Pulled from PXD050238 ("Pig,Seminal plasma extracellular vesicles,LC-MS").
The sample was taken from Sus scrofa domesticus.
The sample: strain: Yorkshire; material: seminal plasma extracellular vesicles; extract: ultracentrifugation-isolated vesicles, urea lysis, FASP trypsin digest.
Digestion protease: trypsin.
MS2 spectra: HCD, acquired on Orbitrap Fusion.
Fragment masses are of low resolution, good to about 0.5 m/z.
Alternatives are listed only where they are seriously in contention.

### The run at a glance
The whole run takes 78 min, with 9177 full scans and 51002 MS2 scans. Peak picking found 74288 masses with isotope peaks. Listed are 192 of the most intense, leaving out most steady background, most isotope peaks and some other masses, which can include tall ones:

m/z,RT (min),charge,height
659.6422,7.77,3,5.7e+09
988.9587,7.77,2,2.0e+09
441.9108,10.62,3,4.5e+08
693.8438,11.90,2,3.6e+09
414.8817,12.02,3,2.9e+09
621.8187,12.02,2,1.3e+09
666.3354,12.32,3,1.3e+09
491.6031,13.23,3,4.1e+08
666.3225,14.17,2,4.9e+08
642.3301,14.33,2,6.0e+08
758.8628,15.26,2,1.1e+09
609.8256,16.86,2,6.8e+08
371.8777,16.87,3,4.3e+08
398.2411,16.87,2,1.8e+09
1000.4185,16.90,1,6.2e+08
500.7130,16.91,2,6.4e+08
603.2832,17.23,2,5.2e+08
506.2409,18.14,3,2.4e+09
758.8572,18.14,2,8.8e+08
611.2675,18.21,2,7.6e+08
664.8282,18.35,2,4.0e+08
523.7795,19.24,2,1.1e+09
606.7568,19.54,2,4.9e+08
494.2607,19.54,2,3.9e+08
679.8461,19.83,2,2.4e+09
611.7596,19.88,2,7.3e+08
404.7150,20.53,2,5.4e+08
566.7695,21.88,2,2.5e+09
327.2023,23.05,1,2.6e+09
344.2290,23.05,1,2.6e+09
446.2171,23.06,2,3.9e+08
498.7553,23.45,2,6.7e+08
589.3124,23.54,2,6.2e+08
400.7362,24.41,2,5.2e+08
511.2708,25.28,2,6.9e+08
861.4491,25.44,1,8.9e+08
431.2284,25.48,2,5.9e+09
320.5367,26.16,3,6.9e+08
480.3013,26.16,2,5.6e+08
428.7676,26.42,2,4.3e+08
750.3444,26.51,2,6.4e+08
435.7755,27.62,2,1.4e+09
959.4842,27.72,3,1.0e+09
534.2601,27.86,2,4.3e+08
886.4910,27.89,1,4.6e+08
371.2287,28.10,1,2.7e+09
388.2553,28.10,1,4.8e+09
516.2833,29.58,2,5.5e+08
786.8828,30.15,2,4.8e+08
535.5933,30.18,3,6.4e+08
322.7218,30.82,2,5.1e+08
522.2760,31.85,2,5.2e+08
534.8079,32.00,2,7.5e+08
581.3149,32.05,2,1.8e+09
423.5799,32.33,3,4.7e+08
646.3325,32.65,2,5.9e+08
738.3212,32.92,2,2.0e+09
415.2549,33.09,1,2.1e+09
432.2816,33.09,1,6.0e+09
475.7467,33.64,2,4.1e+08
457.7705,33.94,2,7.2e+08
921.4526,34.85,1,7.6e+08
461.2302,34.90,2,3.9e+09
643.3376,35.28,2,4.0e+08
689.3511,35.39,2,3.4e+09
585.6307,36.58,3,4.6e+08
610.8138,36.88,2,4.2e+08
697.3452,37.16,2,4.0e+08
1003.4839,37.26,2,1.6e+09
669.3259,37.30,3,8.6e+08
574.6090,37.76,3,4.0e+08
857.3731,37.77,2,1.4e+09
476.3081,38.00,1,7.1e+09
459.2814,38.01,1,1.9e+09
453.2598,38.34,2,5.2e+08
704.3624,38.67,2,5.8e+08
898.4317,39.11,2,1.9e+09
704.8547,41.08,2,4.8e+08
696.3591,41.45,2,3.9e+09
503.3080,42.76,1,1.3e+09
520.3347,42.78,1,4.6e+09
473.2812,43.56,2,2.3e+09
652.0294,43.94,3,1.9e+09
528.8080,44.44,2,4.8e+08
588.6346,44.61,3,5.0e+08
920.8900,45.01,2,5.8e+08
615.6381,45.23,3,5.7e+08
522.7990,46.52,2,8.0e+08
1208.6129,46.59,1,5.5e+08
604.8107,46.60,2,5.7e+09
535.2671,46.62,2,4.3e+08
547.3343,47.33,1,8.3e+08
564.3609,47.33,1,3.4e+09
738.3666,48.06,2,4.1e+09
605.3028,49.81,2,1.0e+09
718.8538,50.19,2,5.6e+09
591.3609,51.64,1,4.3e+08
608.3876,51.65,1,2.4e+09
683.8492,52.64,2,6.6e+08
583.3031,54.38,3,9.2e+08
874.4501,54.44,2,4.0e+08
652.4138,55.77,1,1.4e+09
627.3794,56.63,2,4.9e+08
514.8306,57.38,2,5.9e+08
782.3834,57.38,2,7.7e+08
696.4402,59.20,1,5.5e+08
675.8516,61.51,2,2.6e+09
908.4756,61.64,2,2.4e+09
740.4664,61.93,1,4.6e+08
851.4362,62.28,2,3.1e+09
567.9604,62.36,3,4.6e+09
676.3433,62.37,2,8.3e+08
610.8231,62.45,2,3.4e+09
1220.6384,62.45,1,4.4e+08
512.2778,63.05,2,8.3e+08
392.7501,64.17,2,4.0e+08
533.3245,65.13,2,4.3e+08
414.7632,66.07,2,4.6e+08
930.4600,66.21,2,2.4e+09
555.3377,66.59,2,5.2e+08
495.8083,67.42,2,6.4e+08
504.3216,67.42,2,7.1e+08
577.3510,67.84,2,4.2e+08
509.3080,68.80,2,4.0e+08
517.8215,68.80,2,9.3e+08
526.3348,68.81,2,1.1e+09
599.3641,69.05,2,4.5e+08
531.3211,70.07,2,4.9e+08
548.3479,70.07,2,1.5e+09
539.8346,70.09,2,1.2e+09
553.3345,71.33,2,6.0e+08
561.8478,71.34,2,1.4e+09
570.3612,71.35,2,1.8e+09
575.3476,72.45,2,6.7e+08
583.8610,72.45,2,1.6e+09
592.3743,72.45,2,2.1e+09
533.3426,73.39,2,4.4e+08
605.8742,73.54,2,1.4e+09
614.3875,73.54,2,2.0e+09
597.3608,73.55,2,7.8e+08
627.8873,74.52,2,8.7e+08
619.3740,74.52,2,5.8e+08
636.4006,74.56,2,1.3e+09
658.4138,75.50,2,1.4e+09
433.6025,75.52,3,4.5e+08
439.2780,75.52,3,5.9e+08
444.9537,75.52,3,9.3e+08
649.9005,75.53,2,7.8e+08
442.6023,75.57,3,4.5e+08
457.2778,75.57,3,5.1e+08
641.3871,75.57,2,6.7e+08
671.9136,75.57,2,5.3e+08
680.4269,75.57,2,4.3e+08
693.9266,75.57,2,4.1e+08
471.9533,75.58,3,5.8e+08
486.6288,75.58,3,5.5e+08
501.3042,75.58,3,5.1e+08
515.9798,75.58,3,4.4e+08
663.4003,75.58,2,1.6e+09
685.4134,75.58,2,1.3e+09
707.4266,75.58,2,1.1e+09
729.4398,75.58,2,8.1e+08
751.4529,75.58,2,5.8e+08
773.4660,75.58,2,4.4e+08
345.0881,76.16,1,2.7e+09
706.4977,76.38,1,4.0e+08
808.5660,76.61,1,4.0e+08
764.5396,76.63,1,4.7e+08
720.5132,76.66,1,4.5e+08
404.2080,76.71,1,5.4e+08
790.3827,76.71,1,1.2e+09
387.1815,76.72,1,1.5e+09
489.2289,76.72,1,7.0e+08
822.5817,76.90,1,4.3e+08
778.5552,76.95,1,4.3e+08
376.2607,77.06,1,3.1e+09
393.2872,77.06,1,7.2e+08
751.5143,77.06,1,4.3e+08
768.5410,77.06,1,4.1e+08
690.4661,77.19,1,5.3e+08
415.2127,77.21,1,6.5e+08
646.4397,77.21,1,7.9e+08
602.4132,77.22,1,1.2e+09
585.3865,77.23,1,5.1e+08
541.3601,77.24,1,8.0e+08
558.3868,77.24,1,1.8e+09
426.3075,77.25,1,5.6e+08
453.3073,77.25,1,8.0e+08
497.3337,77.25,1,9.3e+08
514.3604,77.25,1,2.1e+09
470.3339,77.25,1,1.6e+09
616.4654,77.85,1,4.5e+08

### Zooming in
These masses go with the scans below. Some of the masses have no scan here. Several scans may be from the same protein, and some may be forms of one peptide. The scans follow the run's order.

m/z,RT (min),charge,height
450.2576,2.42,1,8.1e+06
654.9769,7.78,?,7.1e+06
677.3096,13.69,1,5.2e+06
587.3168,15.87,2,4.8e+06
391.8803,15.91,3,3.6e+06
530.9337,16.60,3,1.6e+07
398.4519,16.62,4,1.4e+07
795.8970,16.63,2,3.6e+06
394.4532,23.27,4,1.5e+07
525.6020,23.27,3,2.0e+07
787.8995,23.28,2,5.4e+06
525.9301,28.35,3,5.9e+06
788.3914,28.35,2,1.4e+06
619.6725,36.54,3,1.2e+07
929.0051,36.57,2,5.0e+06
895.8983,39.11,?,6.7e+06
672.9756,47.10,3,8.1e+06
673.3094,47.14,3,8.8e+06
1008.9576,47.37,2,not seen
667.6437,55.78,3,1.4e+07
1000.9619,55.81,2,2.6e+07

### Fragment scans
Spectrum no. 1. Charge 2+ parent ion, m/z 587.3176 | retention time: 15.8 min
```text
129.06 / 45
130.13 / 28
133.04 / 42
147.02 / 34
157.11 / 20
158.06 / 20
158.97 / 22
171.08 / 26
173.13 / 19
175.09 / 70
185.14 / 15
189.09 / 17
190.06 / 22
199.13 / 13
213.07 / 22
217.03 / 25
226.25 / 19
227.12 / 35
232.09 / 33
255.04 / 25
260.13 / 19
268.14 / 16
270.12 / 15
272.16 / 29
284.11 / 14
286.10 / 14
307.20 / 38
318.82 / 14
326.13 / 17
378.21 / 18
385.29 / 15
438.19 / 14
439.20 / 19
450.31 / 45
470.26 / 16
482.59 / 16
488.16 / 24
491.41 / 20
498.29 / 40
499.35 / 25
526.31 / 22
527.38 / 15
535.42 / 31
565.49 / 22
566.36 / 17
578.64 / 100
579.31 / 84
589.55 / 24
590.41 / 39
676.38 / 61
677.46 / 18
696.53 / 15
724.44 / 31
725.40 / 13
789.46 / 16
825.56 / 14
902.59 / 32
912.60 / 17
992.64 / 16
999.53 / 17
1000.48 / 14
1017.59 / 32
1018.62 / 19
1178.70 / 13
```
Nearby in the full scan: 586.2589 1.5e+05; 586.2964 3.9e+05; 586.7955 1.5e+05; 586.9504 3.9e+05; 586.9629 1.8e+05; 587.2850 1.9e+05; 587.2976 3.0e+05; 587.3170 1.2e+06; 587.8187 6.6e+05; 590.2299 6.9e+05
Annotation:
- 175.09: y1 +R
- 450.31: y4 +TSS
- 579.31: y5 +E
- 676.38: y6 +P
- 789.46: y7 +I
- 902.59: y8 +I
- 1017.59: y9 +N(+0.98)
- 272.16: b2 +RN(+0.98)
- 385.29: b3 +I
- 498.29: b4 +I
- 724.44: b6 +PE
- 825.56: b7 +T
- 912.60: b8 +S
- 999.53: b9 +S
- 157.11: y1-18
- 129.06: a1
- 470.26: a4
- 578.64: precursor-18^2
- 677.46: y6 isotope
- 725.40: b6 isotope
- 1000.48: b9 isotope
- 1018.62: y9 isotope
Proposed peptide: RN(+0.98)IIPETSSR
Assignment confidence: 99%

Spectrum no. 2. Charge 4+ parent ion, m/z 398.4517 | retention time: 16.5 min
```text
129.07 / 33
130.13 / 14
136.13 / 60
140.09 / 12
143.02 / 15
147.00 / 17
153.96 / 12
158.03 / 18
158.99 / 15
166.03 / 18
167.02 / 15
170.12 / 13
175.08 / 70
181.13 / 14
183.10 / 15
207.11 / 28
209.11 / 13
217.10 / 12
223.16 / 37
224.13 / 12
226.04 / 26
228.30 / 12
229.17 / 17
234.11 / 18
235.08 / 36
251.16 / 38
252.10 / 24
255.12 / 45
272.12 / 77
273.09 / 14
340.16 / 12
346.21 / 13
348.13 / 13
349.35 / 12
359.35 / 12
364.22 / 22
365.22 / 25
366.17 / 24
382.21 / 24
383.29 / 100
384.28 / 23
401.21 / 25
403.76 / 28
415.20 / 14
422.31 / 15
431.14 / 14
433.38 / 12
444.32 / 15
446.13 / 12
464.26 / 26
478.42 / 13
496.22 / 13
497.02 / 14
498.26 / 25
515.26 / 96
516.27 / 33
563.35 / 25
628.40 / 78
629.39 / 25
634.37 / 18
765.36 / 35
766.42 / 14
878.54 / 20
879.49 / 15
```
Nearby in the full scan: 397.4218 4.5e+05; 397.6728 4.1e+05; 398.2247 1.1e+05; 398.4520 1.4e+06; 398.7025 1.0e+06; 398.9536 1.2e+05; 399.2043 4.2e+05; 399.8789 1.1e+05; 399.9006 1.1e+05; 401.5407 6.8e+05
Annotation:
- 175.08: y1 +R
- 272.12: y2 +P
- 515.26: y4 +DQ
- 628.40: y5 +I
- 765.36: y6 +H
- 383.29: y6^2
- 878.54: y7 +I
- 496.22: y8^2 +I
- 158.03: y1-17
- 382.21: y3-18
- 446.13: b4-17
- 516.27: y4 isotope
- 629.39: y5 isotope
- 766.42: y6 isotope
- 879.49: y7 isotope
Proposed peptide: NSM(+15.99)NHIIHIDQPR
Assignment confidence: 99%

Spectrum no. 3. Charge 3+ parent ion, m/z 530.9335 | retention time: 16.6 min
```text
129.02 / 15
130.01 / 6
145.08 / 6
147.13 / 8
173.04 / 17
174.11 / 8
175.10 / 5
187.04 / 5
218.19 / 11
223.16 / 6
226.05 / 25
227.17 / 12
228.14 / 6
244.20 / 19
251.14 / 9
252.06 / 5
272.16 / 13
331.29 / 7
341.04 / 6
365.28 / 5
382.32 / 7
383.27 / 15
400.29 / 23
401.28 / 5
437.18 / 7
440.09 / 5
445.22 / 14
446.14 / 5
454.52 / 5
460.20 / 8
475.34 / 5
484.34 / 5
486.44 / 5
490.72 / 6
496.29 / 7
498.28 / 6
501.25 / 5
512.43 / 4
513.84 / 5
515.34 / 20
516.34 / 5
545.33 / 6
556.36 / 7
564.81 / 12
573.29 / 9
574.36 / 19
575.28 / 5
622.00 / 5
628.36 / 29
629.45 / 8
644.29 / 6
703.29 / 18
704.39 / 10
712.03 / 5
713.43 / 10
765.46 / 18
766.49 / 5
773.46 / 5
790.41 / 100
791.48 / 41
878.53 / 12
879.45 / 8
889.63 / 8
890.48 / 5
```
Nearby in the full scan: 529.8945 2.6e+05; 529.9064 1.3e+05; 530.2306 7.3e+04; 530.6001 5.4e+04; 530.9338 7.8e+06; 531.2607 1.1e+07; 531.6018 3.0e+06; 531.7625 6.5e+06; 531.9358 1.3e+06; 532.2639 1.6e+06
Same neutral mass as scan 2, in a different charge state and at about the same time. Shared peaks include that scan's y2, y4, y5, y6, y7 and y8^2.
Annotation:
- 272.16: y2 +PR
- 400.29: y3 +Q
- 515.34: y4 +D
- 628.36: y5 +I
- 765.46: y6 +H
- 878.53: y7 +I
- 496.29: y8^2 +I
- 564.81: y9^2 +H
- 622.00: y10^2 +N
- 713.43: b6
- 382.32: y3-18
- 498.28: y4-17
- 445.22: b4-18
- 383.27: y6^2 or y3-17
- 401.28: y3 isotope
- 516.34: y4 isotope
- 629.45: y5 isotope
- 766.49: y6 isotope
- 879.45: y7 isotope
Proposed peptide: NSM(+15.99)NHIIHIDQPR
Assignment confidence: 99%

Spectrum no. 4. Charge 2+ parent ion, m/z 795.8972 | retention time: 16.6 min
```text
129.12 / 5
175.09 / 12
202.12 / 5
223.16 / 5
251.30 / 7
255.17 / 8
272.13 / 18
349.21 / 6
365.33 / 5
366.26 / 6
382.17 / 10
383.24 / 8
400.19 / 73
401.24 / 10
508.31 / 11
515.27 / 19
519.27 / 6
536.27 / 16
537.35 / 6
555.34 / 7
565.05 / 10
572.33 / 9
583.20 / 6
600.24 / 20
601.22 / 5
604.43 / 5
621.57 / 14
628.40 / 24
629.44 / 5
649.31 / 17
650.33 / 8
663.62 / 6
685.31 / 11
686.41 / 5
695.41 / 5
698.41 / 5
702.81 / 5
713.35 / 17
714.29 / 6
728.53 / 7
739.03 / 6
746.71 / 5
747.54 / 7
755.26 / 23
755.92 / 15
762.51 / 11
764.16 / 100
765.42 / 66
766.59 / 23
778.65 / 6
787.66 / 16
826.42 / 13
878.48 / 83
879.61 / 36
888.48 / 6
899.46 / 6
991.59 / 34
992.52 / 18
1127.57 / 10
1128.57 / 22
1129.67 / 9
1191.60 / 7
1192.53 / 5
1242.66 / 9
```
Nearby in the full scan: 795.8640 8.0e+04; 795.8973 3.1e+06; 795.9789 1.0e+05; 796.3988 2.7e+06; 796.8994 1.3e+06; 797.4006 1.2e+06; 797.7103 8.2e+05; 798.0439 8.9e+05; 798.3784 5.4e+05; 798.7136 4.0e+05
Same neutral mass as scan 3, at another charge and at about the same time. The peaks in common include that scan's b6, y2, y3, y4, y5, y6, y7 and y9^2.
Annotation:
- 175.09: y1 +R
- 272.13: y2 +P
- 400.19: y3 +Q
- 515.27: y4 +D
- 628.40: y5 +I
- 765.42: y6 +H
- 878.48: y7 +I
- 991.59: y8 +I
- 1128.57: y9 +H
- 565.05: y9^2
- 1242.66: y10 +N
- 739.03: y12^2 +SM(+15.99)
- 202.12: b2 +NS
- 349.21: b3 +M(+15.99)
- 600.24: b5 +NH
- 713.35: b6 +I
- 826.42: b7 +I
- 1191.60: b10 +HID
- 255.17: y2-17
- 382.17: y3-18
- 747.54: y6-18
- 583.20: b5-17
- 572.33: a5
- 685.31: a6
- 787.66: precursor-17^2
- 401.24: y3 isotope
- 601.22: b5 isotope
- 629.44: y5 isotope
- 714.29: b6 isotope
- 766.59: y6 isotope
- 879.61: y7 isotope
- 992.52: y8 isotope
- 1129.67: y9 isotope
- 1192.53: b10 isotope
Proposed peptide: NSM(+15.99)NHIIHIDQPR
Assignment confidence: 99%

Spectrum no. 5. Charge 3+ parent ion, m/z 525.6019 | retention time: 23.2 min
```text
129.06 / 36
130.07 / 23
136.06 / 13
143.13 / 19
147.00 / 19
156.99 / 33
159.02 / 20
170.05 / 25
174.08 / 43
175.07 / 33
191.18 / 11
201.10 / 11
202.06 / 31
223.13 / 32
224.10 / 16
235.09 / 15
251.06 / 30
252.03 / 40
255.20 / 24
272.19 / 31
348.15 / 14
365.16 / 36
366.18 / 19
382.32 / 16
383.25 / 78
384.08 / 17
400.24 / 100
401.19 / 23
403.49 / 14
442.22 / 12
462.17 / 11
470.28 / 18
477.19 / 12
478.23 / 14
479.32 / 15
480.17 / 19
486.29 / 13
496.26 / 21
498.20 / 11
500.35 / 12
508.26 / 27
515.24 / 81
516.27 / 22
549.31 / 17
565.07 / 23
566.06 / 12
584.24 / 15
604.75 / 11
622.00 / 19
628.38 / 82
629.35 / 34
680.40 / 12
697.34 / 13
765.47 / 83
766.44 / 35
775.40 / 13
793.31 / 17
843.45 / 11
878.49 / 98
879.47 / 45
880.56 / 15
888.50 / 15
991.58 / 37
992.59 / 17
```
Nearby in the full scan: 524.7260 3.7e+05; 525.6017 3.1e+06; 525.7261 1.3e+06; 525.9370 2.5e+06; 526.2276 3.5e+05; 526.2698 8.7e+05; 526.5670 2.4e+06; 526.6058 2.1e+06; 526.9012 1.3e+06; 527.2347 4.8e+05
Compared with scan 2, the neutral mass is about 15.99 Da lighter. The peaks in common include scan 2's y2, y4, y5, y6, y6^2, y7 and y8^2.
Annotation:
- 272.19: y2 +PR
- 400.24: y3 +Q
- 515.24: y4 +D
- 628.38: y5 +I
- 765.47: y6 +H
- 383.25: y6^2
- 878.49: y7 +I
- 991.58: y8 +I
- 496.26: y8^2
- 565.07: y9^2 +H
- 622.00: y10^2 +N
- 202.06: b2 +NS
- 584.24: b5 +MNH
- 697.34: b6 +I
- 255.20: y2-17
- 498.20: y4-17
- 174.08: a2
- 401.19: y3 isotope
- 516.27: y4 isotope
- 629.35: y5 isotope
- 766.44: y6 isotope
- 879.47: y7 isotope
- 992.59: y8 isotope
Proposed peptide: NSMNHIIHIDQPR
Assignment confidence: 99%

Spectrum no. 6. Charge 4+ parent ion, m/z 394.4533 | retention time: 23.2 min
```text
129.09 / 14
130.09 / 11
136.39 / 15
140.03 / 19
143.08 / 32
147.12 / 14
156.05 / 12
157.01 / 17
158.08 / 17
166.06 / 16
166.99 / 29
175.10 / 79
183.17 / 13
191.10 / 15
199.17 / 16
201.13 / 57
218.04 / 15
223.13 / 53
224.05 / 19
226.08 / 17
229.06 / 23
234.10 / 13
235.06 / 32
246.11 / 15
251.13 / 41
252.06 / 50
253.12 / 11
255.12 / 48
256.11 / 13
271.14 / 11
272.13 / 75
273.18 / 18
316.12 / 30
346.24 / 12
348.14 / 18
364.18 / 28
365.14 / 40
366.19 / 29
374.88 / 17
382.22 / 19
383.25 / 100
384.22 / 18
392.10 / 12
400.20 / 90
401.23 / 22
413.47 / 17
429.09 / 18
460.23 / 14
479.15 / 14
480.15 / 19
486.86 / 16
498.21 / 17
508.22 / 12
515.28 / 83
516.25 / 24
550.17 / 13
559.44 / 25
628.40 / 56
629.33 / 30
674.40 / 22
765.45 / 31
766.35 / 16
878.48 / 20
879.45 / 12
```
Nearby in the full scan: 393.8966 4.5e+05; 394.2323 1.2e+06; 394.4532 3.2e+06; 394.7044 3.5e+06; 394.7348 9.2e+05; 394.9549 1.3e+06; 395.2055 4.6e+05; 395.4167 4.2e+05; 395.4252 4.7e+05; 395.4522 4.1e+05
The same neutral mass as scan 5, in a different charge state and at about the same time. The peaks in common include that scan's y2, y3, y4, y5, y6, y6^2 and y7.
Annotation:
- 175.10: y1 +R
- 272.13: y2 +P
- 400.20: y3 +Q
- 515.28: y4 +D
- 628.40: y5 +I
- 765.45: y6 +H
- 383.25: y6^2
- 878.48: y7 +I
- 382.22: y3-18
- 498.21: y4-17
- 316.12: b3-17
- 401.23: y3 isotope
- 516.25: y4 isotope
- 629.33: y5 isotope
- 766.35: y6 isotope
- 879.45: y7 isotope
Proposed peptide: NSMNHIIHIDQPR
Assignment confidence: 98%

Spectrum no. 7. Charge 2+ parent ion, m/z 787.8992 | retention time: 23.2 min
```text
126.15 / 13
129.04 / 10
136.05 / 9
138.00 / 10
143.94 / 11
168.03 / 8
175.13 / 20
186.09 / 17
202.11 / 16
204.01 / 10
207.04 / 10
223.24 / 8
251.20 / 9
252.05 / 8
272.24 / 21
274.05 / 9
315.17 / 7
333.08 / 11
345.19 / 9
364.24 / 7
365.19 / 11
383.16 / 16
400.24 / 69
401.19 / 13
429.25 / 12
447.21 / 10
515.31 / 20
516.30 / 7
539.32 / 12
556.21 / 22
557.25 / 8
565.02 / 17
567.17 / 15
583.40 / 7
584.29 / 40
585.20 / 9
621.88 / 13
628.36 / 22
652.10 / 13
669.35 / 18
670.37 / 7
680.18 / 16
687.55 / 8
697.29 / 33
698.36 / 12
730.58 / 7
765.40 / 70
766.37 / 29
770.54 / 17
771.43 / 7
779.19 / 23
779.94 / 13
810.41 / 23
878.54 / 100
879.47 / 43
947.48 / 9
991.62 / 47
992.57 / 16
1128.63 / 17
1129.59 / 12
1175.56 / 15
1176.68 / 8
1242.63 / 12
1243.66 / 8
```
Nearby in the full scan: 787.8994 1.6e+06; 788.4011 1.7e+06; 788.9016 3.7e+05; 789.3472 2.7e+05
The same neutral mass as scan 5, at another charge and at about the same time. The peaks in common include that scan's y3, y4, y5, y6, y7, y8, y9^2 and y10^2.
Annotation:
- 175.13: y1 +R
- 272.24: y2 +P
- 400.24: y3 +Q
- 515.31: y4 +D
- 628.36: y5 +I
- 765.40: y6 +H
- 878.54: y7 +I
- 991.62: y8 +I
- 1128.63: y9 +H
- 565.02: y9^2
- 1242.63: y10 +N
- 621.88: y10^2
- 687.55: y11^2 +M
- 202.11: b2 +NS
- 333.08: b3 +M
- 447.21: b4 +N
- 584.29: b5 +H
- 697.29: b6 +I
- 810.41: b7 +I
- 947.48: b8 +H
- 1175.56: b10 +ID
- 315.17: b3-18
- 429.25: b4-18
- 567.17: b5-17
- 556.21: a5
- 669.35: a6
- 383.16: y6^2 or y3-17
- 779.19: precursor-18^2
- 401.19: y3 isotope
- 516.30: y4 isotope
- 585.20: b5 isotope
- 698.36: b6 isotope
- 766.37: y6 isotope
- 879.47: y7 isotope
- 992.57: y8 isotope
- 1129.59: y9 isotope
- 1176.68: b10 isotope
- 1243.66: y10 isotope
Proposed peptide: NSMNHIIHIDQPR
Assignment confidence: 99%

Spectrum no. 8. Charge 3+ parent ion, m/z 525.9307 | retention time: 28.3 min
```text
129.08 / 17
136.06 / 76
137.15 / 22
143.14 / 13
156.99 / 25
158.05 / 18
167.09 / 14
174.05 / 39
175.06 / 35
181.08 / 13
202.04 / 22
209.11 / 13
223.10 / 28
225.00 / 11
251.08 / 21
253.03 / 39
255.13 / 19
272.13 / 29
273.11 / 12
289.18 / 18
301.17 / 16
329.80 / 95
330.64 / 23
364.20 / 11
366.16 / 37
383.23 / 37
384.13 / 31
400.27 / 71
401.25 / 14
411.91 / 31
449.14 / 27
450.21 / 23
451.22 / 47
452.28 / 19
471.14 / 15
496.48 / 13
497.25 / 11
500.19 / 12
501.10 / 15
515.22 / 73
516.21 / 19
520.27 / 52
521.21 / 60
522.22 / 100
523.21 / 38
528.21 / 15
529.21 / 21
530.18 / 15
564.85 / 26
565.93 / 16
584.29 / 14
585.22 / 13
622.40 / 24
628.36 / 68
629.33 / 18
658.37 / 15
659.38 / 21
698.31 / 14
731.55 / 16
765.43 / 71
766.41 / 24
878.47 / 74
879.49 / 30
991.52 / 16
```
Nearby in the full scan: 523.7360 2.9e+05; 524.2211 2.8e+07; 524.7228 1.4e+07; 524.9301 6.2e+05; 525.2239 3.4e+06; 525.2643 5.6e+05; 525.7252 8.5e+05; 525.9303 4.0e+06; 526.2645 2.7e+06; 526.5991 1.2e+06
Relative to scan 6, this peptide measures about 0.99 Da heavier. Shared peaks include that scan's y1, y2, y3, y4, y5, y6, y6^2 and y7.
Annotation:
- 175.06: y1 +R
- 272.13: y2 +P
- 400.27: y3 +Q
- 515.22: y4 +D
- 628.36: y5 +I
- 765.43: y6 +H
- 383.23: y6^2
- 878.47: y7 +I
- 991.52: y8 +I
- 496.48: y8^2
- 564.85: y9^2 +H
- 622.40: y10^2 +N(+0.98)
- 731.55: y12^2 +SM
- 202.04: b2 +NS
- 698.31: b6
- 255.13: y2-17
- 522.22: b9-18^2
- 174.05: a2
- 520.27: precursor-18^3
- 401.25: y3 isotope
- 516.21: y4 isotope
- 629.33: y5 isotope
- 766.41: y6 isotope
- 879.49: y7 isotope
Proposed peptide: NSMN(+0.98)HIIHIDQPR
Assignment confidence: 98%

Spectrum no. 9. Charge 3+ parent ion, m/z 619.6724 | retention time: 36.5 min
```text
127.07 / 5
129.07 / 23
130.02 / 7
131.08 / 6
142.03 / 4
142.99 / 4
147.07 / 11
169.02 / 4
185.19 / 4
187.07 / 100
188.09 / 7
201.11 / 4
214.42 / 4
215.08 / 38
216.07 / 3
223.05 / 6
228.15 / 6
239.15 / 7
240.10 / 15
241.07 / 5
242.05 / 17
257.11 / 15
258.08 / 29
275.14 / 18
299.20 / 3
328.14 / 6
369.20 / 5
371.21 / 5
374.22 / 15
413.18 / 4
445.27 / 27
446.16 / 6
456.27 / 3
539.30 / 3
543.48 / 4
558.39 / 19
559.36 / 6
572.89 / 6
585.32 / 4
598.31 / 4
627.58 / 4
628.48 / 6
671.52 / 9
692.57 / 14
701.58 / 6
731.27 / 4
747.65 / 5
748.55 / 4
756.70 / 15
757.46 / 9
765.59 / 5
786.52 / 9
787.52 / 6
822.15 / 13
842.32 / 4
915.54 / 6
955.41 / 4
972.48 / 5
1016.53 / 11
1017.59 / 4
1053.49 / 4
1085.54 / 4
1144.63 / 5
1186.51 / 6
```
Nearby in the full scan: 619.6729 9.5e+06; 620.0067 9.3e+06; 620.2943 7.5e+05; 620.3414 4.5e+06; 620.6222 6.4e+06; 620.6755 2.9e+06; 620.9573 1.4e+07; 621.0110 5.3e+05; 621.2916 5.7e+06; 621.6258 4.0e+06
Annotation:
- 147.07: y1 +K
- 275.14: y2 +Q
- 374.22: y3 +V
- 445.27: y4 +A
- 558.39: y5 +I
- 671.52: y6 +I
- 786.52: y7 +D
- 915.54: y8 +E
- 1016.53: y9 +T
- 1144.63: y10 +K
- 572.89: y10^2
- 701.58: y12^2 +EQ
- 765.59: y13^2 +Q
- 822.15: y14^2 +L
- 215.08: b2 +DV
- 328.14: b3 +L
- 456.27: b4 +Q
- 585.32: b5 +E
- 1186.51: b10
- 129.07: y1-18
- 257.11: y2-18
- 258.08: y2-17
- 692.57: y12-18^2
- 1053.49: b9-18
- 187.07: a2
- 446.16: y4 isotope
- 559.36: y5 isotope
- 787.52: y7 isotope
- 1017.59: y9 isotope
Proposed peptide: DVLQEQKTEDIIAVQK
Assignment confidence: 99%

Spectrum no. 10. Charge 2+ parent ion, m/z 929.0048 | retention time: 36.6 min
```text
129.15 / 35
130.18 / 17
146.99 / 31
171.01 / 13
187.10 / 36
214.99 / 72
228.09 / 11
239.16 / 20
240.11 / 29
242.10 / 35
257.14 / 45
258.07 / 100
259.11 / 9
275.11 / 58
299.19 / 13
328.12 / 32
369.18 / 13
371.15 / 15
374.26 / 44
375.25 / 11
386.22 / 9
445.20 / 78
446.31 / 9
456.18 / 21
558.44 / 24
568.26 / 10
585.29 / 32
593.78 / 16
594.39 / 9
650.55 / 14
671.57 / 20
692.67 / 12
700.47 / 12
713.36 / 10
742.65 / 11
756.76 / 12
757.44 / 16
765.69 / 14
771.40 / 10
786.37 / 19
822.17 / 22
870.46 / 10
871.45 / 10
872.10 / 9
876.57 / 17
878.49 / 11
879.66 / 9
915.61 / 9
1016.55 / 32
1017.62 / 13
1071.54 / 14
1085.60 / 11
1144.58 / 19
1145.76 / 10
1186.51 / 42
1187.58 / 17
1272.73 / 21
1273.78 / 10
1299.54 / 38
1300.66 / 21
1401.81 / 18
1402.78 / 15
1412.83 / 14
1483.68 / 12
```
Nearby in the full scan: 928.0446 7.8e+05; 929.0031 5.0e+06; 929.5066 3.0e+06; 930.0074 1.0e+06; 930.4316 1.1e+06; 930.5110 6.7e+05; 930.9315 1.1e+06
Same neutral mass as scan 9, in a different charge state and at about the same time. Recurring here: that scan's y3, y4, y5, y7, y8, y9, y10 and y14^2.
Annotation:
- 146.99: y1 +K
- 275.11: y2 +Q
- 374.26: y3 +V
- 445.20: y4 +A
- 558.44: y5 +I
- 786.37: y7 +DI
- 915.61: y8 +E
- 1016.55: y9 +T
- 1144.58: y10 +K
- 1272.73: y11 +Q
- 1401.81: y12 +E
- 822.17: y14^2 +LQ
- 871.45: y15^2 +V
- 214.99: b2 +DV
- 328.12: b3 +L
- 456.18: b4 +Q
- 585.29: b5 +E
- 713.36: b6 +Q
- 1071.54: b9 +KTE
- 1186.51: b10 +D
- 593.78: b10^2
- 1299.54: b11 +I
- 1483.68: b13 +IA
- 257.14: y2-18
- 258.07: y2-17
- 568.26: b5-17
- 187.10: a2
- 375.25: y3 isotope
- 446.31: y4 isotope
- 1017.62: y9 isotope
- 1145.76: y10 isotope
- 1187.58: b10 isotope
- 1273.78: y11 isotope
- 1300.66: b11 isotope
- 1402.78: y12 isotope
Proposed peptide: DVLQEQKTEDIIAVQK
Assignment confidence: 99%

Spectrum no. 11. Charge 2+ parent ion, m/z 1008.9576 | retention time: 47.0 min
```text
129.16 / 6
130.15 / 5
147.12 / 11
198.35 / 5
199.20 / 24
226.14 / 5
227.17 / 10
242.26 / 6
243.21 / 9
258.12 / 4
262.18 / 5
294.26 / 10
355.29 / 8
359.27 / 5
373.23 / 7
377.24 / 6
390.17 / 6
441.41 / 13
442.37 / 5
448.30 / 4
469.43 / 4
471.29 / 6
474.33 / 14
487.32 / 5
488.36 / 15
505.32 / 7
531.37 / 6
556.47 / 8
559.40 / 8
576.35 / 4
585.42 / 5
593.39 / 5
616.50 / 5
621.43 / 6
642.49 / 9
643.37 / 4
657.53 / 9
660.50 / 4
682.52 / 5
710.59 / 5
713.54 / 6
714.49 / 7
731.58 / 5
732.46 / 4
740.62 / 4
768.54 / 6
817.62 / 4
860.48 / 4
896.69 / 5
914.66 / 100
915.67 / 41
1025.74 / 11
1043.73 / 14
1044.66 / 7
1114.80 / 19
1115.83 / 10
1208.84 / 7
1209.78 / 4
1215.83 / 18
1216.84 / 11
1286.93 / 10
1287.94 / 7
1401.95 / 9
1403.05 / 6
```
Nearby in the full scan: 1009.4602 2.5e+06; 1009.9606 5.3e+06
Annotation:
- 147.12: y1 +K
- 294.26: y2 +F
- 441.41: y3 +F
- 556.47: y4 +D
- 657.53: y5 +T
- 817.62: y6 +C(+57.02)
- 914.66: y7 +P
- 1043.73: y8 +E
- 1114.80: y9 +A
- 1215.83: y10 +T
- 1286.93: y11 +A
- 1401.95: y12 +D
- 227.17: b2 +LI
- 355.29: b3 +Q
- 469.43: b4 +N
- 616.50: b5 +M(+15.99)
- 731.58: b6 +D
- 1025.74: y8-18
- 713.54: b6-18
- 714.49: b6-17
- 199.20: a2
- 442.37: y3 isotope
- 915.67: y7 isotope
- 1044.66: y8 isotope
- 1115.83: y9 isotope
- 1216.84: y10 isotope
- 1287.94: y11 isotope
- 1403.05: y12 isotope
Proposed peptide: LIQNM(+15.99)DATAEPC(+57.02)TDFFK
Assignment confidence: 99%

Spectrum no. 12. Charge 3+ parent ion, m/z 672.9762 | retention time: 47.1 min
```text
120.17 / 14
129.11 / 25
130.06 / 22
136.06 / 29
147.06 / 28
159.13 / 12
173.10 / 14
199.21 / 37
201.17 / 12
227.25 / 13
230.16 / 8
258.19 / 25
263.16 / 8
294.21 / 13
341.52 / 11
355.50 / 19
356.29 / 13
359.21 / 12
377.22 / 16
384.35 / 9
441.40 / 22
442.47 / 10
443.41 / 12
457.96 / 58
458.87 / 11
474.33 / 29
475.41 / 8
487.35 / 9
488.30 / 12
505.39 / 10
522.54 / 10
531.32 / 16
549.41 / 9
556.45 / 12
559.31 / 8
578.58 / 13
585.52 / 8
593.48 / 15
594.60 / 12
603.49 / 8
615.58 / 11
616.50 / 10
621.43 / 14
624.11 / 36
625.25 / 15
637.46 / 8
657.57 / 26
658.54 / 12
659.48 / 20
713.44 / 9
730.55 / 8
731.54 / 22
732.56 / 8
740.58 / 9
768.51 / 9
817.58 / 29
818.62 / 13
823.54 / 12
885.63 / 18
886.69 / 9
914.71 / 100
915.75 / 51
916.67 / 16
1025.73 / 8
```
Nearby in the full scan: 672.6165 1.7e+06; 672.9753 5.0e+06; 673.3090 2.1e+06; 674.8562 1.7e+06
Same neutral mass as scan 11, at another charge and at about the same time. Shared peaks include that scan's b3, b6, y3, y4, y5, y6 and y7.
Annotation:
- 441.40: y3 +FFK
- 556.45: y4 +D
- 657.57: y5 +T
- 817.58: y6 +C(+57.02)
- 914.71: y7 +P
- 457.96: y7^2
- 522.54: y8^2 +E
- 355.50: b3 +LIQ
- 731.54: b6 +NM(+15.99)D
- 885.63: b8-18
- 443.41: b8-18^2
- 199.21: a2
- 120.17: imm(F)
- 658.54: y5 isotope
- 732.56: b6 isotope
- 818.62: y6 isotope
- 886.69: b8-18 isotope
- 915.75: y7 isotope
Proposed peptide: LIQNM(+15.99)DATAEPC(+57.02)TDFFK
Assignment confidence: 99%

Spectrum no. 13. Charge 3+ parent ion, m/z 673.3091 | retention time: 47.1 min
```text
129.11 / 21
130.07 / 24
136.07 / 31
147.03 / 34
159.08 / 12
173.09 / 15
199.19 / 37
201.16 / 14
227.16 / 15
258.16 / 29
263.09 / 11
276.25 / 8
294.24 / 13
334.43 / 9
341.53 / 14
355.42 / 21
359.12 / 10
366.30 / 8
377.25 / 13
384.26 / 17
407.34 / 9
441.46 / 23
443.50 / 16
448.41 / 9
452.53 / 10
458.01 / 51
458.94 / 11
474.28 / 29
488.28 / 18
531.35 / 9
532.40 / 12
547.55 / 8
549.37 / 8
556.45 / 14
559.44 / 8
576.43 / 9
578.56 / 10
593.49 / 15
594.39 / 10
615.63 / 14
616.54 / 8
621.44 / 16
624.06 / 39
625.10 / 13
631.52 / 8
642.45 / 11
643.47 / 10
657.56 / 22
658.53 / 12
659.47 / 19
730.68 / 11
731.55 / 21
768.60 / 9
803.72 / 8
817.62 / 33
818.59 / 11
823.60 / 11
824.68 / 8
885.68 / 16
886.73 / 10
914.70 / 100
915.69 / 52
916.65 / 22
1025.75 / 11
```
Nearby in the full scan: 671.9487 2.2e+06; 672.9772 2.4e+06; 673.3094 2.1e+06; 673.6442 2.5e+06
Annotation:
- 294.24: y2 +FK
- 441.46: y3 +F
- 556.45: y4 +D
- 657.56: y5 +T
- 817.62: y6 +C(+57.02)
- 914.70: y7 +P
- 458.01: y7^2
- 355.42: b3 +LIQ
- 731.55: b6 +NM(+15.99)D
- 443.50: b8-18^2
- 452.53: b8^2 or b4-17
- 658.53: y5 isotope
- 818.59: y6 isotope
- 915.69: y7 isotope
Proposed peptide: LIQNM(+15.99)DATAEPC(+57.02)TDFFK selected as M+1
Assignment confidence: 99%

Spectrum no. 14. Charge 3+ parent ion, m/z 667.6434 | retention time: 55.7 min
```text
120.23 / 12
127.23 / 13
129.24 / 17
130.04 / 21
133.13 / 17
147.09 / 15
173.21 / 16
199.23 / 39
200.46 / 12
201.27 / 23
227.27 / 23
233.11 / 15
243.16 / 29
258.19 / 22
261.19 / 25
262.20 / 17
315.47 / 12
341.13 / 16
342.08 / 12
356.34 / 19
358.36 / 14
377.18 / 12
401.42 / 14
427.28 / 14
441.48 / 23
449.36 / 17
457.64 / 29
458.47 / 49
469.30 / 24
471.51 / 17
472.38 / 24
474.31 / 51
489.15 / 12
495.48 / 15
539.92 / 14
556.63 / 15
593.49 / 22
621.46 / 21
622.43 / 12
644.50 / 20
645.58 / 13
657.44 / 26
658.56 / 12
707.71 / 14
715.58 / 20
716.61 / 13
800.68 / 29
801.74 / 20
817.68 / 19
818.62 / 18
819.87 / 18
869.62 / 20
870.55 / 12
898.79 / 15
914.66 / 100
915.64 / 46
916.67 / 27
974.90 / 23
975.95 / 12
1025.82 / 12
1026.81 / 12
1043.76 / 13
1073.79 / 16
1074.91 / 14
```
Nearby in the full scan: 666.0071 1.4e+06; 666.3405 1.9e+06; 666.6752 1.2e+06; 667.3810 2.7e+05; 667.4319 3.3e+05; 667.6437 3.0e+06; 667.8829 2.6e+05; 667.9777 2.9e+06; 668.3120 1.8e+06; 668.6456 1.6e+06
Compared with scan 11, this peptide measures about 15.99 Da lighter. Recurring here: that scan's b2, b4, y1, y3, y5, y6, y7 and y8. Shifted by that mass: that scan's b6 to 715.58.
Annotation:
- 147.09: y1 +K
- 441.48: y3 +FF
- 657.44: y5 +TD
- 817.68: y6 +C(+57.02)
- 914.66: y7 +P
- 1043.76: y8 +E
- 227.27: b2 +LI
- 469.30: b4 +QN
- 715.58: b6 +MD
- 129.24: y1-18
- 199.23: a2
- 120.23: imm(F)
- 658.56: y5 isotope
- 915.64: y7 isotope
Proposed peptide: LIQNMDATAEPC(+57.02)TDFFK
Assignment confidence: 99%

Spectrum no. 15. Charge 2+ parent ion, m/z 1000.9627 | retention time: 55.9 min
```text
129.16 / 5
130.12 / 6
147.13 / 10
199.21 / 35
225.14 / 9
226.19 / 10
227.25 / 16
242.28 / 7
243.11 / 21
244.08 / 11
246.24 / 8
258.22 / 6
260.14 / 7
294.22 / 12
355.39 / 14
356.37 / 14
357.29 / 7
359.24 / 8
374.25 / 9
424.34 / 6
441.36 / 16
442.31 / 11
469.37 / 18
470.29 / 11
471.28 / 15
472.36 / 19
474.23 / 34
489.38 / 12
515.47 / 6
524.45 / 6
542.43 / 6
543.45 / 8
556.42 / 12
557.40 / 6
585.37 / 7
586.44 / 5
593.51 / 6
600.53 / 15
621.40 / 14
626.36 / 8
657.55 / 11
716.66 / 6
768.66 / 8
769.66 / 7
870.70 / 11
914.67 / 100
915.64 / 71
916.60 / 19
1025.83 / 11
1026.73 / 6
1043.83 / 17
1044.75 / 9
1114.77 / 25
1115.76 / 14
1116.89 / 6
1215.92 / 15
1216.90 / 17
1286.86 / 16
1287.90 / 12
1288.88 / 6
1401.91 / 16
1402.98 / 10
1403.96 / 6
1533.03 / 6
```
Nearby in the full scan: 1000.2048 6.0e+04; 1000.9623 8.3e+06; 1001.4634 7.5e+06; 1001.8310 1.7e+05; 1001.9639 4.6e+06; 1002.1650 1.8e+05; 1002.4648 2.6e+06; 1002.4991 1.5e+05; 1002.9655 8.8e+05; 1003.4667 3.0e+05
Same neutral mass as scan 14, at another charge and at about the same time. Shared peaks include scan 14's b2, b4, y1, y3, y5, y7 and y8.
Annotation:
- 147.13: y1 +K
- 294.22: y2 +F
- 441.36: y3 +F
- 556.42: y4 +D
- 657.55: y5 +T
- 914.67: y7 +PC(+57.02)
- 1043.83: y8 +E
- 1114.77: y9 +A
- 1215.92: y10 +T
- 1286.86: y11 +A
- 1401.91: y12 +D
- 227.25: b2 +LI
- 355.39: b3 +Q
- 469.37: b4 +N
- 600.53: b5 +M
- 424.34: y3-17
- 768.66: b7-18
- 870.70: b8-17
- 199.21: a2
- 915.64: y7 isotope
- 1044.75: y8 isotope
- 1115.76: y9 isotope
- 1287.90: y11 isotope
- 1402.98: y12 isotope
Proposed peptide: LIQNMDATAEPC(+57.02)TDFFK
Assignment confidence: 99%

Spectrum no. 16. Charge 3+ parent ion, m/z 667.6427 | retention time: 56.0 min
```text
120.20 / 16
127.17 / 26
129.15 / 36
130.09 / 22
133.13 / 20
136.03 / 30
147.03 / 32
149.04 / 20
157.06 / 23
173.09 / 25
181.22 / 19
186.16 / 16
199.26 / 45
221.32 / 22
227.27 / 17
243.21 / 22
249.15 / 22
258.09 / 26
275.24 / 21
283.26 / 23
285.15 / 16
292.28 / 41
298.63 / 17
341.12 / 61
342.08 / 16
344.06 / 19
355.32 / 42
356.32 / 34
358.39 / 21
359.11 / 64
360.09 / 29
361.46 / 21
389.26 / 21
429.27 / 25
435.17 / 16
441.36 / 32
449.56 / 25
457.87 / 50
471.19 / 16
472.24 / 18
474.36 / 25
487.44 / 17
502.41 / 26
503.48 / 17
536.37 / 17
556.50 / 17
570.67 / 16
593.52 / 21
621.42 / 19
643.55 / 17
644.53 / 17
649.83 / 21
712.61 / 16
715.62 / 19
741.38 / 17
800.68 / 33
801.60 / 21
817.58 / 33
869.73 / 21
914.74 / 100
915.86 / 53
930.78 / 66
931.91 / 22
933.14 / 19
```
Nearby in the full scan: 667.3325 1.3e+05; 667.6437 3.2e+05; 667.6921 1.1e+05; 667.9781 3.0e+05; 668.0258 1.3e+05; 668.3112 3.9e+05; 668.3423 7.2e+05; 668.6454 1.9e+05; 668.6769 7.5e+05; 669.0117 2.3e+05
Same precursor as scan 14 and at about the same time. The peaks in common include that scan's b2, b6, y1, y3, y6 and y7.
Annotation:
- 147.03: y1 +K
- 441.36: y3 +FF
- 221.32: y3^2
- 556.50: y4 +D
- 817.58: y6 +C(+57.02)T
- 914.74: y7 +P
- 457.87: y7^2
- 227.27: b2 +LI
- 355.32: b3 +Q
- 715.62: b6 +NMD
- 129.15: y1-18
- 199.26: a2
- 120.20: imm(F)
- 915.86: y7 isotope
Proposed peptide: LIQNMDATAEPC(+57.02)TDFFK
Assignment confidence: 99%

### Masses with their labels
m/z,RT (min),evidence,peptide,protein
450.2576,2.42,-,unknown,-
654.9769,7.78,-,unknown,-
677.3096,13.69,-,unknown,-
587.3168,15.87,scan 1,RN(+0.98)IIPETSSR,Neprilysin (A0A8D2ADQ3)
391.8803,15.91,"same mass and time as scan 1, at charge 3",RN(+0.98)IIPETSSR,Neprilysin (A0A8D2ADQ3)
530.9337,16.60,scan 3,NSM(+15.99)NHIIHIDQPR,Neprilysin (A0A8D2ADQ3)
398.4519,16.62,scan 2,NSM(+15.99)NHIIHIDQPR,Neprilysin (A0A8D2ADQ3)
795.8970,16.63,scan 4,NSM(+15.99)NHIIHIDQPR,Neprilysin (A0A8D2ADQ3)
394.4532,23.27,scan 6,NSMNHIIHIDQPR,Neprilysin (A0A8D2ADQ3)
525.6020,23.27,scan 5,NSMNHIIHIDQPR,Neprilysin (A0A8D2ADQ3)
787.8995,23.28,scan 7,NSMNHIIHIDQPR,Neprilysin (A0A8D2ADQ3)
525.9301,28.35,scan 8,NSMN(+0.98)HIIHIDQPR,Neprilysin (A0A8D2ADQ3)
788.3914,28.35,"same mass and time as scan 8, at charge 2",NSMN(+0.98)HIIHIDQPR,Neprilysin (A0A8D2ADQ3)
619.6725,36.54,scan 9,DVLQEQKTEDIIAVQK,Neprilysin (A0A8D2ADQ3)
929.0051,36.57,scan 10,DVLQEQKTEDIIAVQK,Neprilysin (A0A8D2ADQ3)
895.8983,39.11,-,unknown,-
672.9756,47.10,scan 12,LIQNM(+15.99)DATAEPC(+57.02)TDFFK,Neprilysin (A0A8D2ADQ3)
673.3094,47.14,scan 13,LIQNM(+15.99)DATAEPC(+57.02)TDFFK selected as M+1,Neprilysin (A0A8D2ADQ3)
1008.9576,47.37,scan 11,LIQNM(+15.99)DATAEPC(+57.02)TDFFK,Neprilysin (A0A8D2ADQ3)
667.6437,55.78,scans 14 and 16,LIQNMDATAEPC(+57.02)TDFFK,Neprilysin (A0A8D2ADQ3)
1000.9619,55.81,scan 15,LIQNMDATAEPC(+57.02)TDFFK,Neprilysin (A0A8D2ADQ3)

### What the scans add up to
- Scans 1, 2, 3, 4, 5, 6, 7, 8, 9, 10, 11, 12, 13, 14, 15 and 16: 4 peptides of Neprilysin (A0A8D2ADQ3). These scans cover residues 69-85, 94-103, 120-135 and 211-223 of its 750 residues.